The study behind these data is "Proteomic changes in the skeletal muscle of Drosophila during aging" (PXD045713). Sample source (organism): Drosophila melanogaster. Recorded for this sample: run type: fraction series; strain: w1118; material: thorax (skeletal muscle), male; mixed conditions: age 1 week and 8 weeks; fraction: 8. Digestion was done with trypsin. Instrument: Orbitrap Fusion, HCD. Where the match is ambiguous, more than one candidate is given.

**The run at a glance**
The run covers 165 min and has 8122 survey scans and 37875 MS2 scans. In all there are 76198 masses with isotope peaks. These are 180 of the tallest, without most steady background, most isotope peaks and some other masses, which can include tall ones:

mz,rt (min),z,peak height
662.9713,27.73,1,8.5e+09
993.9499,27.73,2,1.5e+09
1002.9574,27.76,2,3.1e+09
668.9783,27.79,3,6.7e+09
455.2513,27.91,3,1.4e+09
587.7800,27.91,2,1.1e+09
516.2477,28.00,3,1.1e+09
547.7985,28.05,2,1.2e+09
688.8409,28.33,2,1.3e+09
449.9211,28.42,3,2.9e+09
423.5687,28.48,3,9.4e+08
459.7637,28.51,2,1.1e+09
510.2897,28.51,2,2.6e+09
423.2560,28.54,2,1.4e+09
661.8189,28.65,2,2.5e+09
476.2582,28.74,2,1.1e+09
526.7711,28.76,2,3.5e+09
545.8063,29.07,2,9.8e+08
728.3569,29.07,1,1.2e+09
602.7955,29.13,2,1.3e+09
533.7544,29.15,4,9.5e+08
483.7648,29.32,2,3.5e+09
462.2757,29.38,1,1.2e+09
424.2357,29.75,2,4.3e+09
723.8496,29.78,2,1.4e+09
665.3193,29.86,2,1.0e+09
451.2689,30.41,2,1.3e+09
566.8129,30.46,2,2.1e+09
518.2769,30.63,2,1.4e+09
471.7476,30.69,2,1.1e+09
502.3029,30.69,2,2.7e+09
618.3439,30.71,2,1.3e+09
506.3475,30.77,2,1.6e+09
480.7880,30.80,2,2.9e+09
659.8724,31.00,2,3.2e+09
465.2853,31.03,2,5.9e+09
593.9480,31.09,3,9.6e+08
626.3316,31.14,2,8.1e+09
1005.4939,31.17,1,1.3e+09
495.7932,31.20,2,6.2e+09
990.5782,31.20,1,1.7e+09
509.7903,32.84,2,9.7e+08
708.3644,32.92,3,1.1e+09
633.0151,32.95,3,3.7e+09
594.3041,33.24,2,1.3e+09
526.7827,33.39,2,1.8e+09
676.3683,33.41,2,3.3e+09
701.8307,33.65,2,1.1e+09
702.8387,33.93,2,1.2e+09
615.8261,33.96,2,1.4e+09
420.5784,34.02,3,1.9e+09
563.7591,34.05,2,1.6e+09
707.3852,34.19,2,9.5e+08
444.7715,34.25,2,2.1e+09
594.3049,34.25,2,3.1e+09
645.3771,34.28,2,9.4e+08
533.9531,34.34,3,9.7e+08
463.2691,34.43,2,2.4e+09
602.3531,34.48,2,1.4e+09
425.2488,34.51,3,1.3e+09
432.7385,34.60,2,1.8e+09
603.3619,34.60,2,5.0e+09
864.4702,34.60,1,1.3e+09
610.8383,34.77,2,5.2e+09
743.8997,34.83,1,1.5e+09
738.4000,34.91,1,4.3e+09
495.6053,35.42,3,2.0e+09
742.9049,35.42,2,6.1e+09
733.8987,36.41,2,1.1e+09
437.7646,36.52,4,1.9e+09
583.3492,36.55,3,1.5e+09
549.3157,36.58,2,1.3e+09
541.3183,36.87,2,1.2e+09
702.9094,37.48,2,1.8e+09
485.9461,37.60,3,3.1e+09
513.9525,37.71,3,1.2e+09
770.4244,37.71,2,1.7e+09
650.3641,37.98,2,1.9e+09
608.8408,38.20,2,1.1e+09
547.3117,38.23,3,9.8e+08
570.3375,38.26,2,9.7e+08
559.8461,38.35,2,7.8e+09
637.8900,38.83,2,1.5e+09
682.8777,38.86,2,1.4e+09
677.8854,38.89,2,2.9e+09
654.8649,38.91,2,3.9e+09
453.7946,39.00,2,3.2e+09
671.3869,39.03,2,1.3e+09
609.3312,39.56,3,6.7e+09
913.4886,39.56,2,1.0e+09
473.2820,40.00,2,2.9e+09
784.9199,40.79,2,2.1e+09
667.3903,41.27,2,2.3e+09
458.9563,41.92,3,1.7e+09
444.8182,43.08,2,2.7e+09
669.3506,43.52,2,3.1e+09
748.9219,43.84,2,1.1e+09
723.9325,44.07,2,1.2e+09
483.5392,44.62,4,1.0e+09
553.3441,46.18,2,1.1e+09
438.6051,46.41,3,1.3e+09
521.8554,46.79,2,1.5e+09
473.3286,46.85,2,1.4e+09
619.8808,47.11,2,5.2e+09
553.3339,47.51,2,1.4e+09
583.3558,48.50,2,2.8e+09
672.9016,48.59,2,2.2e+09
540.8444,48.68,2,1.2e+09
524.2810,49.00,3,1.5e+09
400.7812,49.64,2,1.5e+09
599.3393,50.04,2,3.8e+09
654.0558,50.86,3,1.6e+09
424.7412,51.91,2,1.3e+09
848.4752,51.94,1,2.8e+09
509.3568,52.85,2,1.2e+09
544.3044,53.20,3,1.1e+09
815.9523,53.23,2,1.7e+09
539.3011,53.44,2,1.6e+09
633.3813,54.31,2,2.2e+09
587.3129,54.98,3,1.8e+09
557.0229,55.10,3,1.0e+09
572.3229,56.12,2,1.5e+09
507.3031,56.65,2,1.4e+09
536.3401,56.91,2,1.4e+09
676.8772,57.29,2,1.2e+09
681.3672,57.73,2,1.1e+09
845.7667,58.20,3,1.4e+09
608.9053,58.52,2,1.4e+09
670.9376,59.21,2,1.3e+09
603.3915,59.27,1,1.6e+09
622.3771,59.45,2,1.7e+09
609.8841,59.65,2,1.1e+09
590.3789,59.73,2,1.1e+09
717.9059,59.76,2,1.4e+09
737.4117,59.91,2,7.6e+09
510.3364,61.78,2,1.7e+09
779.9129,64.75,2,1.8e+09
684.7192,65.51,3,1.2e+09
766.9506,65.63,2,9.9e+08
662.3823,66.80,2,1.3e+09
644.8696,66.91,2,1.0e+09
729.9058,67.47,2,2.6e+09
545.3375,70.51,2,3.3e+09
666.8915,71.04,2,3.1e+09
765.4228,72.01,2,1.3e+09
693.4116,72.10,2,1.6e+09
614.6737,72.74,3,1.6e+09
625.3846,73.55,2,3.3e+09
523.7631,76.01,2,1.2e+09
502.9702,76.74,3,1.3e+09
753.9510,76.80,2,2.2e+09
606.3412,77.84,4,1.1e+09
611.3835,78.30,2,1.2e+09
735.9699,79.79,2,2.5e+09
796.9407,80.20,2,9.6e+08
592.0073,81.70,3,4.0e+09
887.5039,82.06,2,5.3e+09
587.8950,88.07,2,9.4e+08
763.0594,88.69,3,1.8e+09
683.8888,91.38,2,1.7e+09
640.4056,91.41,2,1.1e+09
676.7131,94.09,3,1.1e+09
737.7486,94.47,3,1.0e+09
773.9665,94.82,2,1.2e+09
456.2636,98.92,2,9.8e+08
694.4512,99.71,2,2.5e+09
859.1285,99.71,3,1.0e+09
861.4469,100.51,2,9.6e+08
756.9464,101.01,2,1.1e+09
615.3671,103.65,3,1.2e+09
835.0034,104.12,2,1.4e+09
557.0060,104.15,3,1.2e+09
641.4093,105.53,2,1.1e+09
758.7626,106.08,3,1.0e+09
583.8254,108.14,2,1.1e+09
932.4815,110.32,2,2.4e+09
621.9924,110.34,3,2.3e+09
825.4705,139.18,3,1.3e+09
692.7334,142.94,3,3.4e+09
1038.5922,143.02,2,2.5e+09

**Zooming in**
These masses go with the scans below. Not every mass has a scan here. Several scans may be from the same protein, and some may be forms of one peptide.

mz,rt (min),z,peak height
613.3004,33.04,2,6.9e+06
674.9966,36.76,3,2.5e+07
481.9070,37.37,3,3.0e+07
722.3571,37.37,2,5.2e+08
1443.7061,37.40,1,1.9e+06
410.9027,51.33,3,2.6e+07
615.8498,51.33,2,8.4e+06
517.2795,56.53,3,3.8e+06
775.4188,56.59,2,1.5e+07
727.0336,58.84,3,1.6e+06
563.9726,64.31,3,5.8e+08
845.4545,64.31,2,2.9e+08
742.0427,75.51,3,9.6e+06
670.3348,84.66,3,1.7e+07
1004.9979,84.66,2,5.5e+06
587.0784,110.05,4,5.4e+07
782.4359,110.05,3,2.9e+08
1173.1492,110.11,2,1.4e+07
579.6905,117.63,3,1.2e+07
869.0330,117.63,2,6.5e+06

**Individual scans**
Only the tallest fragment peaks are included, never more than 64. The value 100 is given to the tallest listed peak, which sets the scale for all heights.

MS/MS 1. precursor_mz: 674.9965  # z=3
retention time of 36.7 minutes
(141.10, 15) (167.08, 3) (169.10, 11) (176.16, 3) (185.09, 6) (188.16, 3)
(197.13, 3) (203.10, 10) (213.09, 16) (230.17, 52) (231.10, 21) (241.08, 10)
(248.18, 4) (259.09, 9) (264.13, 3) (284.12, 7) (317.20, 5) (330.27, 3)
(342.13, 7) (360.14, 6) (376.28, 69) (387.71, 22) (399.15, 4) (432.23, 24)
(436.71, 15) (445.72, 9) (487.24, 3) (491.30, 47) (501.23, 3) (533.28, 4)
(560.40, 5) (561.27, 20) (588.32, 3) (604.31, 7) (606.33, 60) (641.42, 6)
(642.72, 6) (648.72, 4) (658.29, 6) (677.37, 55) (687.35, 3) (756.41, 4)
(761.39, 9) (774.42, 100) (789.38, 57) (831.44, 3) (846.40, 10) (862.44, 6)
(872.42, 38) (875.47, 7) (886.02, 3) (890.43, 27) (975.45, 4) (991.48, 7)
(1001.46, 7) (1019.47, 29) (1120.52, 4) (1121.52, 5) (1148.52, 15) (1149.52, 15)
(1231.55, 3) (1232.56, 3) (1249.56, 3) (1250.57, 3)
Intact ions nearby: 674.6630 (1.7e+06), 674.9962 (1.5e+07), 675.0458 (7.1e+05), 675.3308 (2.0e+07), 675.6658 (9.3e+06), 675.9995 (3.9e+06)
Assignments: 141.10 (int. PA-CO); 169.10 (int. PA); 203.10 (int. TE-CO); 213.09 (int. TE-H2O); 230.17 (tag ion); 231.10 (int. TE); 241.08 (int. EE-H2O); 259.09 (int. EE); 284.12 (int. PAD); 317.20 (b1); 342.13 (int. TEE-H2O); 360.14 (int. TEE); 376.28 (y1); 387.71 (y5 2+); 399.15 (int. PADD); 432.23 (b2); 491.30 (y2); 533.28 (a3); 561.27 (b3); 588.32 (y3-H2O); 606.33 (y3); 658.29 (b4-H2O); 677.37 (y4); 756.41 (y5-H2O); 761.39 (a5); 774.42 (y5); 789.38 (b5); 862.44 (a6); 872.42 (b6-H2O); 875.47 (y6); 890.43 (b6); 991.48 (a7); 1001.46 (b7-H2O); 1019.47 (b7); 1120.52 (a8); 1121.52 (a8 isotope); 1148.52 (b8); 1149.52 (b8 isotope); 1231.55 (b9-H2O); 1232.56 (b9-H2O isotope); 1249.56 (b9); 1250.57 (b9 isotope)
Sequences that fit:
- (+229.16)-SDEDITEETPADDK(+229.16) [99%]

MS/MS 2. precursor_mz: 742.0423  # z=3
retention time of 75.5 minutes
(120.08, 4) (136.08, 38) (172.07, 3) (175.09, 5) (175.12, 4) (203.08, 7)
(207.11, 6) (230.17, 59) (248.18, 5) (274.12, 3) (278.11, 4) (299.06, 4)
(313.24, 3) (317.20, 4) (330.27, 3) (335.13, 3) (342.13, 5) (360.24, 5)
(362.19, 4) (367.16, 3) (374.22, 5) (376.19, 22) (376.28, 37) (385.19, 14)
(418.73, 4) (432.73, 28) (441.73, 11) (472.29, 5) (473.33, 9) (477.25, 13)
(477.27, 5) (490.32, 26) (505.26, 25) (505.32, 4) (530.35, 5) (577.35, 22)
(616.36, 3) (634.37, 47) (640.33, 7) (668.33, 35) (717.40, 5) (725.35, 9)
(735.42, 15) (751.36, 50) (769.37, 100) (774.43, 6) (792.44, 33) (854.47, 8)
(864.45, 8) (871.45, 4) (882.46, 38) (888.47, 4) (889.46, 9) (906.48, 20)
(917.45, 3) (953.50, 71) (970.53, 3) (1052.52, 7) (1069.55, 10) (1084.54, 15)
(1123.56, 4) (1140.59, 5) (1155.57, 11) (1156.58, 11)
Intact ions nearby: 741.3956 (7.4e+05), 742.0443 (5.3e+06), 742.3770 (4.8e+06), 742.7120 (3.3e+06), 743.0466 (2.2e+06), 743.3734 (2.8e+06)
Assignments: 136.08 (Y immonium); 172.07 (int. NG); 175.09 (int. AM-CO); 203.08 (int. AM); 230.17 (tag ion); 274.12 (int. AMA); 278.11 (int. YN); 317.20 (b1); 335.13 (int. YNG); 374.22 (b2); 376.28 (y1); 477.27 (a3); 490.32 (y2); 505.26 (b3); 577.35 (y3); 616.36 (y4-H2O); 634.37 (y4); 640.33 (a4); 668.33 (b4); 735.42 (y5); 751.36 (b5-H2O); 769.37 (b5); 774.43 (y6-H2O); 792.44 (y6); 854.47 (a6); 864.45 (b6-H2O); 882.46 (b6); 888.47 (y7-H2O); 889.46 (y7-NH3); 906.48 (y7); 953.50 (b7); 1052.52 (y8-NH3); 1069.55 (y8); 1084.54 (b8); 1123.56 (y9-NH3); 1140.59 (y9); 1155.57 (b9); 1156.58 (b9 isotope)
Sequences that fit:
- (+229.16)-SGMYTIAMAYNGTGSNK(+229.16) [99%]

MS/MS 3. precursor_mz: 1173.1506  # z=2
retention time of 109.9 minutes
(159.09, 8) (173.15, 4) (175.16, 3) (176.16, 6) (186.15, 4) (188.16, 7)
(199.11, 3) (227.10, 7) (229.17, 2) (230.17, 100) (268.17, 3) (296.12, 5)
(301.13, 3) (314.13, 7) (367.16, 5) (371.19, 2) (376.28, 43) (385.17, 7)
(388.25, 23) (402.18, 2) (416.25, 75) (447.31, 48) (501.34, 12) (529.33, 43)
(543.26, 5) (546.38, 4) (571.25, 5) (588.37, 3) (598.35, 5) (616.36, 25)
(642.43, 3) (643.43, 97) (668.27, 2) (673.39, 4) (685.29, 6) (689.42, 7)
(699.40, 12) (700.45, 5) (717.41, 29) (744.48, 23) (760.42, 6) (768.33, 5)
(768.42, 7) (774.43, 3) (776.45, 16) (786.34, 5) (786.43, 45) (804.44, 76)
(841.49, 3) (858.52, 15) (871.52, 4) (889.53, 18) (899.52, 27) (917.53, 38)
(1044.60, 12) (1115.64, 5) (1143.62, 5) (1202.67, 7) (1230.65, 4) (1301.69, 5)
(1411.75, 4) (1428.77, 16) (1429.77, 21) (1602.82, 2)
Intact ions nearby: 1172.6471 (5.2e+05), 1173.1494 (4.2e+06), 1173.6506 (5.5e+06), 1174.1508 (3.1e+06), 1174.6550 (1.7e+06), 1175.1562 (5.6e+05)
Assignments: 159.09 (W immonium); 199.11 (int. TP); 227.10 (int. PE); 230.17 (tag ion); 268.17 (int. PVA); 296.12 (int. PES-H2O); 301.13 (int. WN); 314.13 (int. PES); 376.28 (y1); 385.17 (int. PESA); 388.25 (a1); 402.18 (int. WNT); 416.25 (b1); 447.31 (y2); 501.34 (a2); 529.33 (b2); 546.38 (y3); 571.25 (int. PESAW); 588.37 (a3); 598.35 (b3-H2O); 616.36 (b3); 643.43 (y4); 685.29 (int. PESAWN); 689.42 (a4); 699.40 (b4-H2O); 717.41 (b4); 744.48 (y5); 776.45 (a5); 786.43 (b5-H2O); 804.44 (b5); 841.49 (y6-NH3); 858.52 (y6); 889.53 (a6); 899.52 (b6-H2O); 917.53 (b6); 1044.60 (y7); 1115.64 (y8); 1143.62 (b8); 1202.67 (y9); 1230.65 (b9); 1301.69 (b10); 1411.75 (y11-NH3); 1428.77 (y11); 1429.77 (y11 isotope)
Sequences that fit:
- (+229.16)-WISTSIPESAWNTPVAK(+229.16) [99%]

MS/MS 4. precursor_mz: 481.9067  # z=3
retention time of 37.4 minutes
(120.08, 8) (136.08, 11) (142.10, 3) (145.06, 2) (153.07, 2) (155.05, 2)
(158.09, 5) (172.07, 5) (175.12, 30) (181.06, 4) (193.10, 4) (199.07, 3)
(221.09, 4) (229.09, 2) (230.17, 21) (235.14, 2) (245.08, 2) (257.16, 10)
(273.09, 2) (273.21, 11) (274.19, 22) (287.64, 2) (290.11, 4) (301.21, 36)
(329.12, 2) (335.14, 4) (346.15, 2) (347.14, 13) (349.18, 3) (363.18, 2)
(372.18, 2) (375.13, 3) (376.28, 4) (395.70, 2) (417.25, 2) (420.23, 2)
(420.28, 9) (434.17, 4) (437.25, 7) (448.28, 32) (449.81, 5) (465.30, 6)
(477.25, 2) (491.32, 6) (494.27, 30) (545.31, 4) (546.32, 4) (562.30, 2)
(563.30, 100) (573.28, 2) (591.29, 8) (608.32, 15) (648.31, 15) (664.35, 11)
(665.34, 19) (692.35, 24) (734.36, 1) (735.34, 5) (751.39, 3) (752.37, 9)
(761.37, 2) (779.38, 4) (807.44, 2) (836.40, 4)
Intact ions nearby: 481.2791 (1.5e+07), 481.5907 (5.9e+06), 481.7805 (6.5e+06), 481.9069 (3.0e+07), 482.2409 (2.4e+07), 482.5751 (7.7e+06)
Assignments: 120.08 (F immonium); 136.08 (Y immonium); 145.06 (int. SG); 158.09 (y1-NH3); 172.07 (int. GN); 175.12 (y1); 193.10 (int. GY-CO); 221.09 (int. GY); 229.09 (int. GNG); 230.17 (tag ion); 245.08 (int. DE); 257.16 (y2-NH3); 273.21 (a1); 274.19 (y2); 301.21 (b1); 335.14 (int. NGY); 420.23 (y3-NH3); 420.28 (a2); 437.25 (y3); 448.28 (b2); 477.25 (y4-NH3); 494.27 (y4); 563.30 (b3); 591.29 (y5-NH3); 608.32 (y5); 648.31 (y6-NH3); 664.35 (a4); 665.34 (y6); 692.35 (b4); 734.36 (y7-H2O); 735.34 (y7-NH3); 751.39 (a5); 752.37 (y7); 761.37 (b5-H2O); 779.38 (b5); 836.40 (b6)
Sequences that fit:
- (+229.16)-AFDESGNGYVR [99%]

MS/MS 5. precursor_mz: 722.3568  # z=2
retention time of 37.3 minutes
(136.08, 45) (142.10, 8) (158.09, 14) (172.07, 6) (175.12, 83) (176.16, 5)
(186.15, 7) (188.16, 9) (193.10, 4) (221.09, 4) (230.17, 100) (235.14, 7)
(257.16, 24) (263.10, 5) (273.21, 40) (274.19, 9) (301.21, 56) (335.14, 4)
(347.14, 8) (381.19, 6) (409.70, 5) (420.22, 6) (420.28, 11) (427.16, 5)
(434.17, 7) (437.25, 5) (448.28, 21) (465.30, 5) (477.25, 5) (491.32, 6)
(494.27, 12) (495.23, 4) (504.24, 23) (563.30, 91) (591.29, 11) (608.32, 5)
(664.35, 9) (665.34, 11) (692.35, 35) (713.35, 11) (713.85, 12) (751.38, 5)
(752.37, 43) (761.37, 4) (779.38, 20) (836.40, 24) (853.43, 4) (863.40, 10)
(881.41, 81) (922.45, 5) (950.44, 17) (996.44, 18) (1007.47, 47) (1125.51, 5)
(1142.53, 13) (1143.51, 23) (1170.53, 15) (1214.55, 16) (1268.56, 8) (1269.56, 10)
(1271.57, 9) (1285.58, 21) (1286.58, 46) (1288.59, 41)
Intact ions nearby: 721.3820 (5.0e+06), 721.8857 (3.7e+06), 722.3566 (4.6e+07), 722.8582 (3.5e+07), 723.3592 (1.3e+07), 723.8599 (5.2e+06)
Same neutral mass as scan 4, in a different charge state and at about the same time. The peaks in common include scan 4's b6, y1, y2, y3, y4, y5, y6 and y7.
Assignments: 136.08 (Y immonium); 158.09 (y1-NH3); 172.07 (int. GN); 175.12 (y1); 193.10 (int. GY-CO); 221.09 (int. GY); 230.17 (tag ion); 257.16 (y2-NH3); 263.10 (int. FD); 273.21 (a1); 274.19 (y2); 301.21 (b1); 335.14 (int. NGY); 420.22 (y3-NH3); 420.28 (a2); 437.25 (y3); 448.28 (b2); 477.25 (y4-NH3); 494.27 (y4); 563.30 (b3); 591.29 (y5-NH3); 608.32 (y5); 664.35 (a4); 665.34 (y6); 692.35 (b4); 713.35 (parent-H2O 2+); 713.85 (parent-NH3 2+); 751.38 (a5); 752.37 (y7); 761.37 (b5-H2O); 779.38 (b5); 836.40 (b6); 863.40 (y8-H2O); 881.41 (y8); 922.45 (a7); 950.44 (b7); 996.44 (y9); 1007.47 (b8); 1125.51 (y10-H2O); 1142.53 (a9); 1143.51 (y10); 1170.53 (b9)
Sequences that fit:
- (+229.16)-AFDESGNGYVR [99%]

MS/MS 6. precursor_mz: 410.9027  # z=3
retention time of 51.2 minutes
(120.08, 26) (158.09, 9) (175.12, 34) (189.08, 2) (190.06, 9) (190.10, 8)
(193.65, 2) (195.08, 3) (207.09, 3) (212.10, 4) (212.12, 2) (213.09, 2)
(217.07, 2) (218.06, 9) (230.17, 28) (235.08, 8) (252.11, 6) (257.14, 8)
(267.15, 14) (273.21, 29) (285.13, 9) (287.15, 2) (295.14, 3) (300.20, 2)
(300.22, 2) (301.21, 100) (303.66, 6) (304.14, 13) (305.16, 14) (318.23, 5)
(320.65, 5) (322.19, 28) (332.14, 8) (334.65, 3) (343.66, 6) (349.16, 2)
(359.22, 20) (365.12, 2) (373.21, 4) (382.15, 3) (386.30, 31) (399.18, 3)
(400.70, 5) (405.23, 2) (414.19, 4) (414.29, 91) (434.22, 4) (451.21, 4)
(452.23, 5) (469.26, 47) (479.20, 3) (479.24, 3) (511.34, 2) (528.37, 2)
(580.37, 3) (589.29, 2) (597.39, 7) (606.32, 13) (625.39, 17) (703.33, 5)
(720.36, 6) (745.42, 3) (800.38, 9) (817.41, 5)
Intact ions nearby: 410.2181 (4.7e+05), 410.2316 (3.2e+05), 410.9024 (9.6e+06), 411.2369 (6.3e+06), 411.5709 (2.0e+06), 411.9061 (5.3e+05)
Assignments: 120.08 (F immonium); 158.09 (y1-NH3); 175.12 (y1); 212.10 (int. PN); 230.17 (tag ion); 252.11 (int. NH); 257.14 (int. HF-CO); 273.21 (a1); 285.13 (int. HF); 295.14 (y4-NH3 2+); 301.21 (b1); 303.66 (y4 2+); 305.16 (y2-NH3); 322.19 (y2); 349.16 (int. PNH); 373.21 (b5-NH3 2+); 386.30 (a2); 399.18 (int. NHF); 400.70 (y6-NH3 2+); 405.23 (parent-NH3 3+); 414.29 (b2); 452.23 (y3-NH3); 469.26 (y3); 511.34 (b3); 589.29 (y4-NH3); 597.39 (a4); 606.32 (y4); 625.39 (b4); 703.33 (y5-NH3); 720.36 (y5); 745.42 (b5-NH3); 800.38 (y6-NH3); 817.41 (y6)
Sequences that fit:
- (+229.16)-AIPNHFFR [99%]

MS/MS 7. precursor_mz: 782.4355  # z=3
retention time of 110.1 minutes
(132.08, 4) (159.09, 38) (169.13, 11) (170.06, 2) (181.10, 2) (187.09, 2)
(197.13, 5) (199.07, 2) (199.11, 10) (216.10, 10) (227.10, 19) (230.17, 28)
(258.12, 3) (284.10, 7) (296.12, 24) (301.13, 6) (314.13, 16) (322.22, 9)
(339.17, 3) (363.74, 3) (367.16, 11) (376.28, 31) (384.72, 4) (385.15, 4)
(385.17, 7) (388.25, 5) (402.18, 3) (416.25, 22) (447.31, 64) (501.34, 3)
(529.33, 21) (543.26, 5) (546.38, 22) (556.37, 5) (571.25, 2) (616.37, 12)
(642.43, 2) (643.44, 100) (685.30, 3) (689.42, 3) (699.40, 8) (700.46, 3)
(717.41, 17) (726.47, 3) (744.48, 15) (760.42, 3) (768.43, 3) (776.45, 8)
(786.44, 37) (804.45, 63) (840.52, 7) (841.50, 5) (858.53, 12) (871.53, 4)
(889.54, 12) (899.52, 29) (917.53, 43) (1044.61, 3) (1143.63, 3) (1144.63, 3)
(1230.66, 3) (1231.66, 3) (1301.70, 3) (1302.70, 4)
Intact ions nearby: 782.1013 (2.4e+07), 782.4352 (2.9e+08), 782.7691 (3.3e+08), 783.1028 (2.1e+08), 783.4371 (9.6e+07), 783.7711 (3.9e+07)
Same neutral mass as scan 3, at another charge and at about the same time. Shared peaks include that scan's b10, y1, y2, y3, y4, y5, y6 and y7.
Assignments: 159.09 (W immonium); 169.13 (int. PV-CO); 181.10 (int. TP-H2O); 197.13 (int. PV); 199.11 (int. TP); 216.10 (int. NT); 227.10 (int. PE); 230.17 (tag ion); 258.12 (int. AW); 296.12 (int. PES-H2O); 301.13 (int. WN); 314.13 (int. PES); 322.22 (y4 2+); 363.74 (y5-H2O 2+); 376.28 (y1); 385.17 (int. PESA); 388.25 (a1); 402.18 (int. WNT); 416.25 (b1); 447.31 (y2); 501.34 (a2); 529.33 (b2); 546.38 (y3); 571.25 (int. PESAW); 616.37 (b3); 643.44 (y4); 685.30 (int. PESAWN); 689.42 (a4); 699.40 (b4-H2O); 717.41 (b4); 726.47 (y5-H2O); 744.48 (y5); 776.45 (a5); 786.44 (b5-H2O); 804.45 (b5); 840.52 (y6-H2O); 841.50 (y6-NH3); 858.53 (y6); 889.54 (a6); 899.52 (b6-H2O); 917.53 (b6); 1044.61 (y7); 1143.63 (b8); 1144.63 (b8 isotope); 1230.66 (b9); 1231.66 (b9 isotope); 1301.70 (b10); 1302.70 (b10 isotope)
Sequences that fit:
- (+229.16)-WISTSIPESAWNTPVAK(+229.16) [99%]

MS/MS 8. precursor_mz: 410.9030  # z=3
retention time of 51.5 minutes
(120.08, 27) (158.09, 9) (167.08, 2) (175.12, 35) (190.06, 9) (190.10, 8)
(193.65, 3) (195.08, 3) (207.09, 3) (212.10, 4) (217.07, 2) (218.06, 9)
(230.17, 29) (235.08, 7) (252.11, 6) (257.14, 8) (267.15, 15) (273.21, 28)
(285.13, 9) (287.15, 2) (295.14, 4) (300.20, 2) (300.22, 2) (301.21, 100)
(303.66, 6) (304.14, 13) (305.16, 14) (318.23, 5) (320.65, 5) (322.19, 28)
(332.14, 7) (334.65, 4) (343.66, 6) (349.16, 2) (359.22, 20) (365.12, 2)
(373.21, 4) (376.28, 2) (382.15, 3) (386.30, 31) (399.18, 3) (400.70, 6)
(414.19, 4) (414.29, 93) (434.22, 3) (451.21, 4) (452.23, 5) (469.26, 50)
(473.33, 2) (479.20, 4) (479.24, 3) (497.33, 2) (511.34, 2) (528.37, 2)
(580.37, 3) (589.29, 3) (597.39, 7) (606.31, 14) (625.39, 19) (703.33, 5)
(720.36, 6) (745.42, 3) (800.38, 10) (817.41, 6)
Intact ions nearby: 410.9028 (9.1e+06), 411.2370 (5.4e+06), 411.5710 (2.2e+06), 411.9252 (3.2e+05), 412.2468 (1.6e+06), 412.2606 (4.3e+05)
Same precursor as scan 6 and at about the same time. Shared peaks include scan 6's b4, y1, y2, y3, y4, y4 2+, y5 and y6.
Assignments: 120.08 (F immonium); 158.09 (y1-NH3); 175.12 (y1); 212.10 (int. PN); 230.17 (tag ion); 252.11 (int. NH); 257.14 (int. HF-CO); 273.21 (a1); 285.13 (int. HF); 295.14 (y4-NH3 2+); 301.21 (b1); 303.66 (y4 2+); 305.16 (y2-NH3); 322.19 (y2); 349.16 (int. PNH); 373.21 (b5-NH3 2+); 386.30 (a2); 399.18 (int. NHF); 400.70 (y6-NH3 2+); 414.29 (b2); 452.23 (y3-NH3); 469.26 (y3); 511.34 (b3); 589.29 (y4-NH3); 597.39 (a4); 606.31 (y4); 625.39 (b4); 703.33 (y5-NH3); 720.36 (y5); 745.42 (b5-NH3); 800.38 (y6-NH3); 817.41 (y6)
Sequences that fit:
- (+229.16)-AIPNHFFR [99%]

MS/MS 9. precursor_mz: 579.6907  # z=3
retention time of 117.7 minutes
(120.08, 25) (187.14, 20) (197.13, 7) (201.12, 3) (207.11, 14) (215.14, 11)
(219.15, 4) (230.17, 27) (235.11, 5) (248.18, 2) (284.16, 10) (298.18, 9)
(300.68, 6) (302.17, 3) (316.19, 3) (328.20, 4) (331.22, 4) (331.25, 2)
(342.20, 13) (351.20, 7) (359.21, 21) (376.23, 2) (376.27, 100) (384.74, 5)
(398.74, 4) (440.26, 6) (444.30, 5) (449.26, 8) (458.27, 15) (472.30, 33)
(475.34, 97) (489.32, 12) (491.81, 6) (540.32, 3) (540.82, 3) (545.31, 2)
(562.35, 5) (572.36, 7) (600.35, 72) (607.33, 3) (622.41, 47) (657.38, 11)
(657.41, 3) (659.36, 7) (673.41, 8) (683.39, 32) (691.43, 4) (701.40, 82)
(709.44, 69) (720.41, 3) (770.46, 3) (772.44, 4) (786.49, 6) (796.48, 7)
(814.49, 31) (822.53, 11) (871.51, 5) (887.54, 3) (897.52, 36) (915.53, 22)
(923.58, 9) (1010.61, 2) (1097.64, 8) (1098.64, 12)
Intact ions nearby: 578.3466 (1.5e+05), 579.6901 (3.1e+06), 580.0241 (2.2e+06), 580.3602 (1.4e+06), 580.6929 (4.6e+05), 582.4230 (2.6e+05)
Assignments: 120.08 (F immonium); 187.14 (int. TL-CO); 197.13 (int. TL-H2O); 201.12 (int. LS); 207.11 (int. SF-CO); 215.14 (int. TL); 230.17 (tag ion); 235.11 (int. SF); 284.16 (int. TLS-H2O); 298.18 (int. TLT-H2O); 302.17 (int. TLS); 316.19 (int. TLT); 331.22 (a1); 359.21 (b1); 376.27 (y1); 444.30 (a2); 472.30 (b2); 475.34 (y2); 572.36 (a3); 600.35 (b3); 622.41 (y3); 673.41 (a4); 683.39 (b4-H2O); 691.43 (y4-H2O); 701.40 (b4); 709.44 (y4); 786.49 (a5); 796.48 (b5-H2O); 814.49 (b5); 822.53 (y5); 887.54 (a6); 897.52 (b6-H2O); 915.53 (b6); 923.58 (y6); 1010.61 (b7-H2O); 1097.64 (b8-H2O)
Sequences that fit:
- (+229.16)-ELQTLTLSFVK(+229.16) [99%]

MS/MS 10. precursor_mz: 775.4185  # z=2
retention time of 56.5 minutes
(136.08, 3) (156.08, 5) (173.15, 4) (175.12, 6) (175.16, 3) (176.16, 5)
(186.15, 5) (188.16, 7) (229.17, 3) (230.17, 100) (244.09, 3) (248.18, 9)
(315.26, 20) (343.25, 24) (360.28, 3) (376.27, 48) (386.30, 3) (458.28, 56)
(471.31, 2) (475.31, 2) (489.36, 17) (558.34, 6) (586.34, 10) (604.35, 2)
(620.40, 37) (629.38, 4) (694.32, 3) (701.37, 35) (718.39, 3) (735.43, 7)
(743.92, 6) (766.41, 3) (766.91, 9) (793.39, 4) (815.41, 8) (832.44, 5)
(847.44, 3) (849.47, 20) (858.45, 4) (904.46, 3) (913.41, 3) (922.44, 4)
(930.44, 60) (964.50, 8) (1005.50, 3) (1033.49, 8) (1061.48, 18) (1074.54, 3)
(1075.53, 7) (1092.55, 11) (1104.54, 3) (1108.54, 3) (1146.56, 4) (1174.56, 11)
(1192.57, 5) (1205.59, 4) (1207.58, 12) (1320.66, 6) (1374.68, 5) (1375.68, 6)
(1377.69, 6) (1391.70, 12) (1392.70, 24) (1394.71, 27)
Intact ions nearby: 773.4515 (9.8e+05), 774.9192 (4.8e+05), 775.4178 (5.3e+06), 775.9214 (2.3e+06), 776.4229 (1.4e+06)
Assignments: 230.17 (tag ion); 244.09 (int. DQ); 315.26 (a1); 343.25 (b1); 376.27 (y1); 458.28 (b2); 489.36 (y2); 558.34 (a3); 586.34 (b3); 620.40 (y3); 701.37 (b4); 718.39 (y4-NH3); 735.43 (y4); 766.41 (parent-H2O 2+); 766.91 (parent-NH3 2+); 815.41 (b5); 832.44 (y5-NH3); 849.47 (y5); 913.41 (b6-NH3); 930.44 (b6); 964.50 (y6); 1061.48 (b7); 1074.54 (y7-H2O); 1075.53 (y7-NH3); 1092.55 (y7); 1146.56 (a8); 1174.56 (b8); 1207.58 (y8)
Sequences that fit:
- (+229.16)-LDQDNDMLK(+229.16) [99%]

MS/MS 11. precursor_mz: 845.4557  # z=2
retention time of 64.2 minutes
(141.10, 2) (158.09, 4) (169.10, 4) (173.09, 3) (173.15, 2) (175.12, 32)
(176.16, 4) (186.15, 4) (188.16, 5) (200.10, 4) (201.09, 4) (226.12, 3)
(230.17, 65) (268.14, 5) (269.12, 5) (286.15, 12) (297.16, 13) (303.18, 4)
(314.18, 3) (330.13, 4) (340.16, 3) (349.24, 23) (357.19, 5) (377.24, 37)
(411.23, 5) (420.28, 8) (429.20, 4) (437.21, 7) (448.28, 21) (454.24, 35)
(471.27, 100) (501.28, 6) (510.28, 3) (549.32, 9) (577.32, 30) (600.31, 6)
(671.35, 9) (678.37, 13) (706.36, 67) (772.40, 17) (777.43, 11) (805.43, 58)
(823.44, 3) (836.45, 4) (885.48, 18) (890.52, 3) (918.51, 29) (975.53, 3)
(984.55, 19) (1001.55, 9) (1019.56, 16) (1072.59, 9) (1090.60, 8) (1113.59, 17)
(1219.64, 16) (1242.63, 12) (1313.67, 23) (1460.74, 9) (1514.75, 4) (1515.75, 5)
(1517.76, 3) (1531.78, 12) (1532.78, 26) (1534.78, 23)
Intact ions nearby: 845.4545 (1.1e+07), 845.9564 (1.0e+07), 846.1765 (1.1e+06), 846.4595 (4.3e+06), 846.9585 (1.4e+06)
Assignments: 141.10 (int. PA-CO); 158.09 (y1-NH3); 169.10 (int. PA); 173.09 (int. TA); 175.12 (y1); 200.10 (int. AQ); 201.09 (int. AE); 230.17 (tag ion); 286.15 (y2-NH3); 297.16 (int. PAQ); 303.18 (y2); 330.13 (int. AEE); 349.24 (a1); 357.19 (y3-NH3); 377.24 (b1); 420.28 (a2); 429.20 (int. AEEV); 448.28 (b2); 454.24 (y4-NH3); 471.27 (y4); 549.32 (a3); 577.32 (b3); 600.31 (y5); 671.35 (y6); 678.37 (a4); 706.36 (b4); 772.40 (y7); 777.43 (a5); 805.43 (b5); 836.45 (parent-H2O 2+); 885.48 (y8); 890.52 (a6); 918.51 (b6); 984.55 (y9); 1001.55 (b7-H2O); 1019.56 (b7); 1072.59 (b8-H2O); 1090.60 (b8); 1113.59 (y10); 1219.64 (b9); 1242.63 (y11); 1313.67 (y12)
Sequences that fit:
- (+229.16)-FAEEVITAEPAQR [99%]

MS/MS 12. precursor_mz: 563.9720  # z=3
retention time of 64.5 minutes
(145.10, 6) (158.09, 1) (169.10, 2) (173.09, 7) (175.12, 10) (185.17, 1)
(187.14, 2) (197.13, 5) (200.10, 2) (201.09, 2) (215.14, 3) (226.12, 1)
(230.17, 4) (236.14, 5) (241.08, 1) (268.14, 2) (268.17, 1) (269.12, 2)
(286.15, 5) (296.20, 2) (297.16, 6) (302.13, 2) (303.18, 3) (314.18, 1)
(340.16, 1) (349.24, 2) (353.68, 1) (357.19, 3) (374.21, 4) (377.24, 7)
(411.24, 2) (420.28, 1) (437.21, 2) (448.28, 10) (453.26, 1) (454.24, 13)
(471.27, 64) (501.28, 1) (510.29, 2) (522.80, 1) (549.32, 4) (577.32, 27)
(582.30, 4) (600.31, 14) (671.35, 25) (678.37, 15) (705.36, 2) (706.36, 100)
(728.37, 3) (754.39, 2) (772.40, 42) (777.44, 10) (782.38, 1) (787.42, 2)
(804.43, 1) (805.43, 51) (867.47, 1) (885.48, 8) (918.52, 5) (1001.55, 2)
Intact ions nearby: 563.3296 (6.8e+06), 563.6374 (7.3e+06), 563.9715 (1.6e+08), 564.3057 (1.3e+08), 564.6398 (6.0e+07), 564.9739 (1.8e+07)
Same neutral mass as scan 11, in a different charge state and at about the same time. Shared peaks include scan 11's b6, y1, y2, y4, y5, y6, y7 and y8.
Assignments: 145.10 (int. TA-CO); 158.09 (y1-NH3); 169.10 (int. PA); 173.09 (int. TA); 175.12 (y1); 187.14 (int. IT-CO); 197.13 (int. IT-H2O); 200.10 (int. AQ); 201.09 (int. AE); 215.14 (int. IT); 230.17 (tag ion); 236.14 (y4 2+); 286.15 (y2-NH3); 297.16 (int. PAQ); 302.13 (int. TAE); 303.18 (y2); 349.24 (a1); 357.19 (y3-NH3); 374.21 (y3); 377.24 (b1); 420.28 (a2); 448.28 (b2); 453.26 (y4-H2O); 454.24 (y4-NH3); 471.27 (y4); 549.32 (a3); 577.32 (b3); 582.30 (y5-H2O); 600.31 (y5); 671.35 (y6); 678.37 (a4); 706.36 (b4); 754.39 (y7-H2O); 772.40 (y7); 777.44 (a5); 787.42 (b5-H2O); 805.43 (b5); 867.47 (y8-H2O); 885.48 (y8); 918.52 (b6); 1001.55 (b7-H2O)
Sequences that fit:
- (+229.16)-FAEEVITAEPAQR [99%]

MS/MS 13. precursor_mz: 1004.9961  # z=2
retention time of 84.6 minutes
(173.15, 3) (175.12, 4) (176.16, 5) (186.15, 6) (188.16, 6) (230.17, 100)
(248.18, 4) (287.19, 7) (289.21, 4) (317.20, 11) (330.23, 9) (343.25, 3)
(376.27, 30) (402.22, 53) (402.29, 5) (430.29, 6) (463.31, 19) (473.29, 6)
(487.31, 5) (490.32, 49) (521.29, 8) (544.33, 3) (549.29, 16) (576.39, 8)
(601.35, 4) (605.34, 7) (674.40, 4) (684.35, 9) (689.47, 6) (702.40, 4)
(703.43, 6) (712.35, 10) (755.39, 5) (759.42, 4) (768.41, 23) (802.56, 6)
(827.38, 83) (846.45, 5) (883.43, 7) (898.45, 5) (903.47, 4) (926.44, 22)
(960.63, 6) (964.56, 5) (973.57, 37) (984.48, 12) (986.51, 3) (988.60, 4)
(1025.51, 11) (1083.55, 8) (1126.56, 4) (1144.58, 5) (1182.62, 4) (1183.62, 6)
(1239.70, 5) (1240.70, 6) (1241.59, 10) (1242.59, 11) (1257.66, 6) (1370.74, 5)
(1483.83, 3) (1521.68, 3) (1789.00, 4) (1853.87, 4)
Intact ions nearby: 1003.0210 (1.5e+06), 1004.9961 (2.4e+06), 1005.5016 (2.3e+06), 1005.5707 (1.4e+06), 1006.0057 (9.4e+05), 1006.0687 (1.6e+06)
Assignments: 230.17 (tag ion); 287.19 (b1); 376.27 (y1); 402.22 (b2); 473.29 (y2-NH3); 490.32 (y2); 521.29 (a3); 549.29 (b3); 605.34 (y3); 684.35 (a4); 712.35 (b4); 768.41 (y4); 827.38 (b5); 883.43 (y5); 898.45 (a6); 926.44 (b6); 984.48 (y6); 1025.51 (b7); 1083.55 (y7); 1126.56 (b8); 1182.62 (y8); 1183.62 (y8 isotope); 1241.59 (b9); 1242.59 (b9 isotope)
Sequences that fit:
- (+229.16)-GDFYDVVTDYDNK(+229.16) [99%]

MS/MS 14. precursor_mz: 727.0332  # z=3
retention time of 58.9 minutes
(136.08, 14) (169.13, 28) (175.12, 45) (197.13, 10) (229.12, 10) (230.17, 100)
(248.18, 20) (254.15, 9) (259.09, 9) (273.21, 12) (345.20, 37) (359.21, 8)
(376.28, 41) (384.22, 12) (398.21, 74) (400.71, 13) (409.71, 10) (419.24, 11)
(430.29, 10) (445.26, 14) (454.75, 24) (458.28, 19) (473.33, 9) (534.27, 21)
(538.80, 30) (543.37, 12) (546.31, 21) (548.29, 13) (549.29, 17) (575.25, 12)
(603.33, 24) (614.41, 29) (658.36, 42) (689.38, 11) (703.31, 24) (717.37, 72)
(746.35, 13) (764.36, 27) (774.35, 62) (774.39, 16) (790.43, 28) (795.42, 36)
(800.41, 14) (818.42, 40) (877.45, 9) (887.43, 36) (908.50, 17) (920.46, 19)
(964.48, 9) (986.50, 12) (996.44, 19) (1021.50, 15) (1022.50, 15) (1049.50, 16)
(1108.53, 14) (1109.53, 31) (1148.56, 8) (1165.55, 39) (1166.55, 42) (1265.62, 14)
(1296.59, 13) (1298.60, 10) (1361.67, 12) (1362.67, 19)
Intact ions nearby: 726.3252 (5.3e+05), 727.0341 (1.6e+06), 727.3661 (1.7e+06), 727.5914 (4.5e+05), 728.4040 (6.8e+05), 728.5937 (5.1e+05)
Assignments: 175.12 (y1); 230.17 (tag ion); 254.15 (int. PVG); 419.24 (y3); 445.26 (b3); 546.31 (b4); 548.29 (y4); 603.33 (b5); 689.38 (a6); 717.37 (b6); 746.35 (y6-H2O); 764.36 (y6); 790.43 (a7); 800.41 (b7-H2O); 818.42 (b7); 877.45 (y7); 887.43 (y18-H2O 2+); 964.48 (y8); 1021.50 (y9); 1022.50 (y9 isotope); 1108.53 (y10); 1165.55 (y11); 1166.55 (y11 isotope); 1361.67 (y13); 1362.67 (y13 isotope)
Sequences that fit:
- (+229.16)-GTGTGNTPVGSGSLSEEMLR [99%]

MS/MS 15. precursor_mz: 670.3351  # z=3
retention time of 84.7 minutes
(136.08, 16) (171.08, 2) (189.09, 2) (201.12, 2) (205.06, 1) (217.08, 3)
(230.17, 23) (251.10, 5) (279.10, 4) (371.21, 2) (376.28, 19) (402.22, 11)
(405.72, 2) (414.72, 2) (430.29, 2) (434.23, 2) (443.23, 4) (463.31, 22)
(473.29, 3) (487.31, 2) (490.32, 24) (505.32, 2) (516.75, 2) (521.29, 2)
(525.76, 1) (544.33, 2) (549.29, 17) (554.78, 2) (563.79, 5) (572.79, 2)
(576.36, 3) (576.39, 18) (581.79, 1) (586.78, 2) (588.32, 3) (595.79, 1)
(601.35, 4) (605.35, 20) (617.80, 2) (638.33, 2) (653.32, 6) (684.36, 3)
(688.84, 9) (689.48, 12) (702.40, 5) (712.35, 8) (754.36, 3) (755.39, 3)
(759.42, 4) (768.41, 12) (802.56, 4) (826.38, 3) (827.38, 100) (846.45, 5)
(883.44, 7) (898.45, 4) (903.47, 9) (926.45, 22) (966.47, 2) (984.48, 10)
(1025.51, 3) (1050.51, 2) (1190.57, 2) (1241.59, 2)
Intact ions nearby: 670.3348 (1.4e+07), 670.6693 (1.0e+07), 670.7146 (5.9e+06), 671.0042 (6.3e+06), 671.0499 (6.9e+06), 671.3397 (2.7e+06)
The same neutral mass as scan 13, in a different charge state and at about the same time. The peaks in common include that scan's b7, b9, y1, y2, y3, y4, y5 and y6.
Assignments: 136.08 (Y immonium); 189.09 (int. TD-CO); 201.12 (int. VT); 217.08 (int. TD); 230.17 (tag ion); 251.10 (int. YD-CO); 279.10 (int. YD); 376.28 (y1); 402.22 (b2); 473.29 (y2-NH3); 490.32 (y2); 521.29 (a3); 549.29 (b3); 588.32 (y3-NH3); 605.35 (y3); 684.36 (a4); 712.35 (b4); 768.41 (y4); 827.38 (b5); 883.44 (y5); 898.45 (a6); 926.45 (b6); 966.47 (y6-H2O); 984.48 (y6); 1025.51 (b7); 1241.59 (b9)
Sequences that fit:
- (+229.16)-GDFYDVVTDYDNK(+229.16) [99%]

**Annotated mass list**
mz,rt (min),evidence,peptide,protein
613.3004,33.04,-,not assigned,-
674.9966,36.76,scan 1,(+229.16)-SDEDITEETPADDK(+229.16),Rpn2
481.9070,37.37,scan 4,(+229.16)-AFDESGNGYVR,FASN1
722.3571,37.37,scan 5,(+229.16)-AFDESGNGYVR,FASN1
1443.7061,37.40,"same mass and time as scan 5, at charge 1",(+229.16)-AFDESGNGYVR,FASN1
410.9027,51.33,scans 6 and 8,(+229.16)-AIPNHFFR,FASN1
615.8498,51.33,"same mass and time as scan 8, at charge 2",(+229.16)-AIPNHFFR,FASN1
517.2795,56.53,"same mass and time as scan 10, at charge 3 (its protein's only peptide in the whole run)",(+229.16)-LDQDNDMLK(+229.16),Grasp65 (rests on one peptide)
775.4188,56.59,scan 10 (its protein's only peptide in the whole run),(+229.16)-LDQDNDMLK(+229.16),Grasp65 (rests on one peptide)
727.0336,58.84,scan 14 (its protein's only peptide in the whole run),(+229.16)-GTGTGNTPVGSGSLSEEMLR,mmd (rests on one peptide)
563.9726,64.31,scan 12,(+229.16)-FAEEVITAEPAQR,FASN1
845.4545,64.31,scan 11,(+229.16)-FAEEVITAEPAQR,FASN1
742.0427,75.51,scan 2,(+229.16)-SGMYTIAMAYNGTGSNK(+229.16),Rpn2
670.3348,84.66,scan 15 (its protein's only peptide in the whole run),(+229.16)-GDFYDVVTDYDNK(+229.16),IMP (rests on one peptide)
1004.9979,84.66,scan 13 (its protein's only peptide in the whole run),(+229.16)-GDFYDVVTDYDNK(+229.16),IMP (rests on one peptide)
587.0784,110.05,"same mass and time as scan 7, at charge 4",(+229.16)-WISTSIPESAWNTPVAK(+229.16),FASN1
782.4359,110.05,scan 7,(+229.16)-WISTSIPESAWNTPVAK(+229.16),FASN1
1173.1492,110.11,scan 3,(+229.16)-WISTSIPESAWNTPVAK(+229.16),FASN1
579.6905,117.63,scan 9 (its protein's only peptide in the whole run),(+229.16)-ELQTLTLSFVK(+229.16),CG3149 (rests on one peptide)
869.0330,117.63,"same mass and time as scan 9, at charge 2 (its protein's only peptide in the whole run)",(+229.16)-ELQTLTLSFVK(+229.16),CG3149 (rests on one peptide)

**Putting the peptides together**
- Scans 1 and 2: 2 peptides of 26S proteasome non-ATPase regulatory subunit 1 (Rpn2, Q9V3P6). These scans cover residues 305-318 and 596-612 of its 1020 residues.
- Scans 3, 4, 5, 6, 7, 8, 11 and 12: 4 peptides of Fatty acid synthase (FASN1, B7Z001). These scans cover residues 107-119, 354-364, 600-607 and 852-868 of its 2540 residues.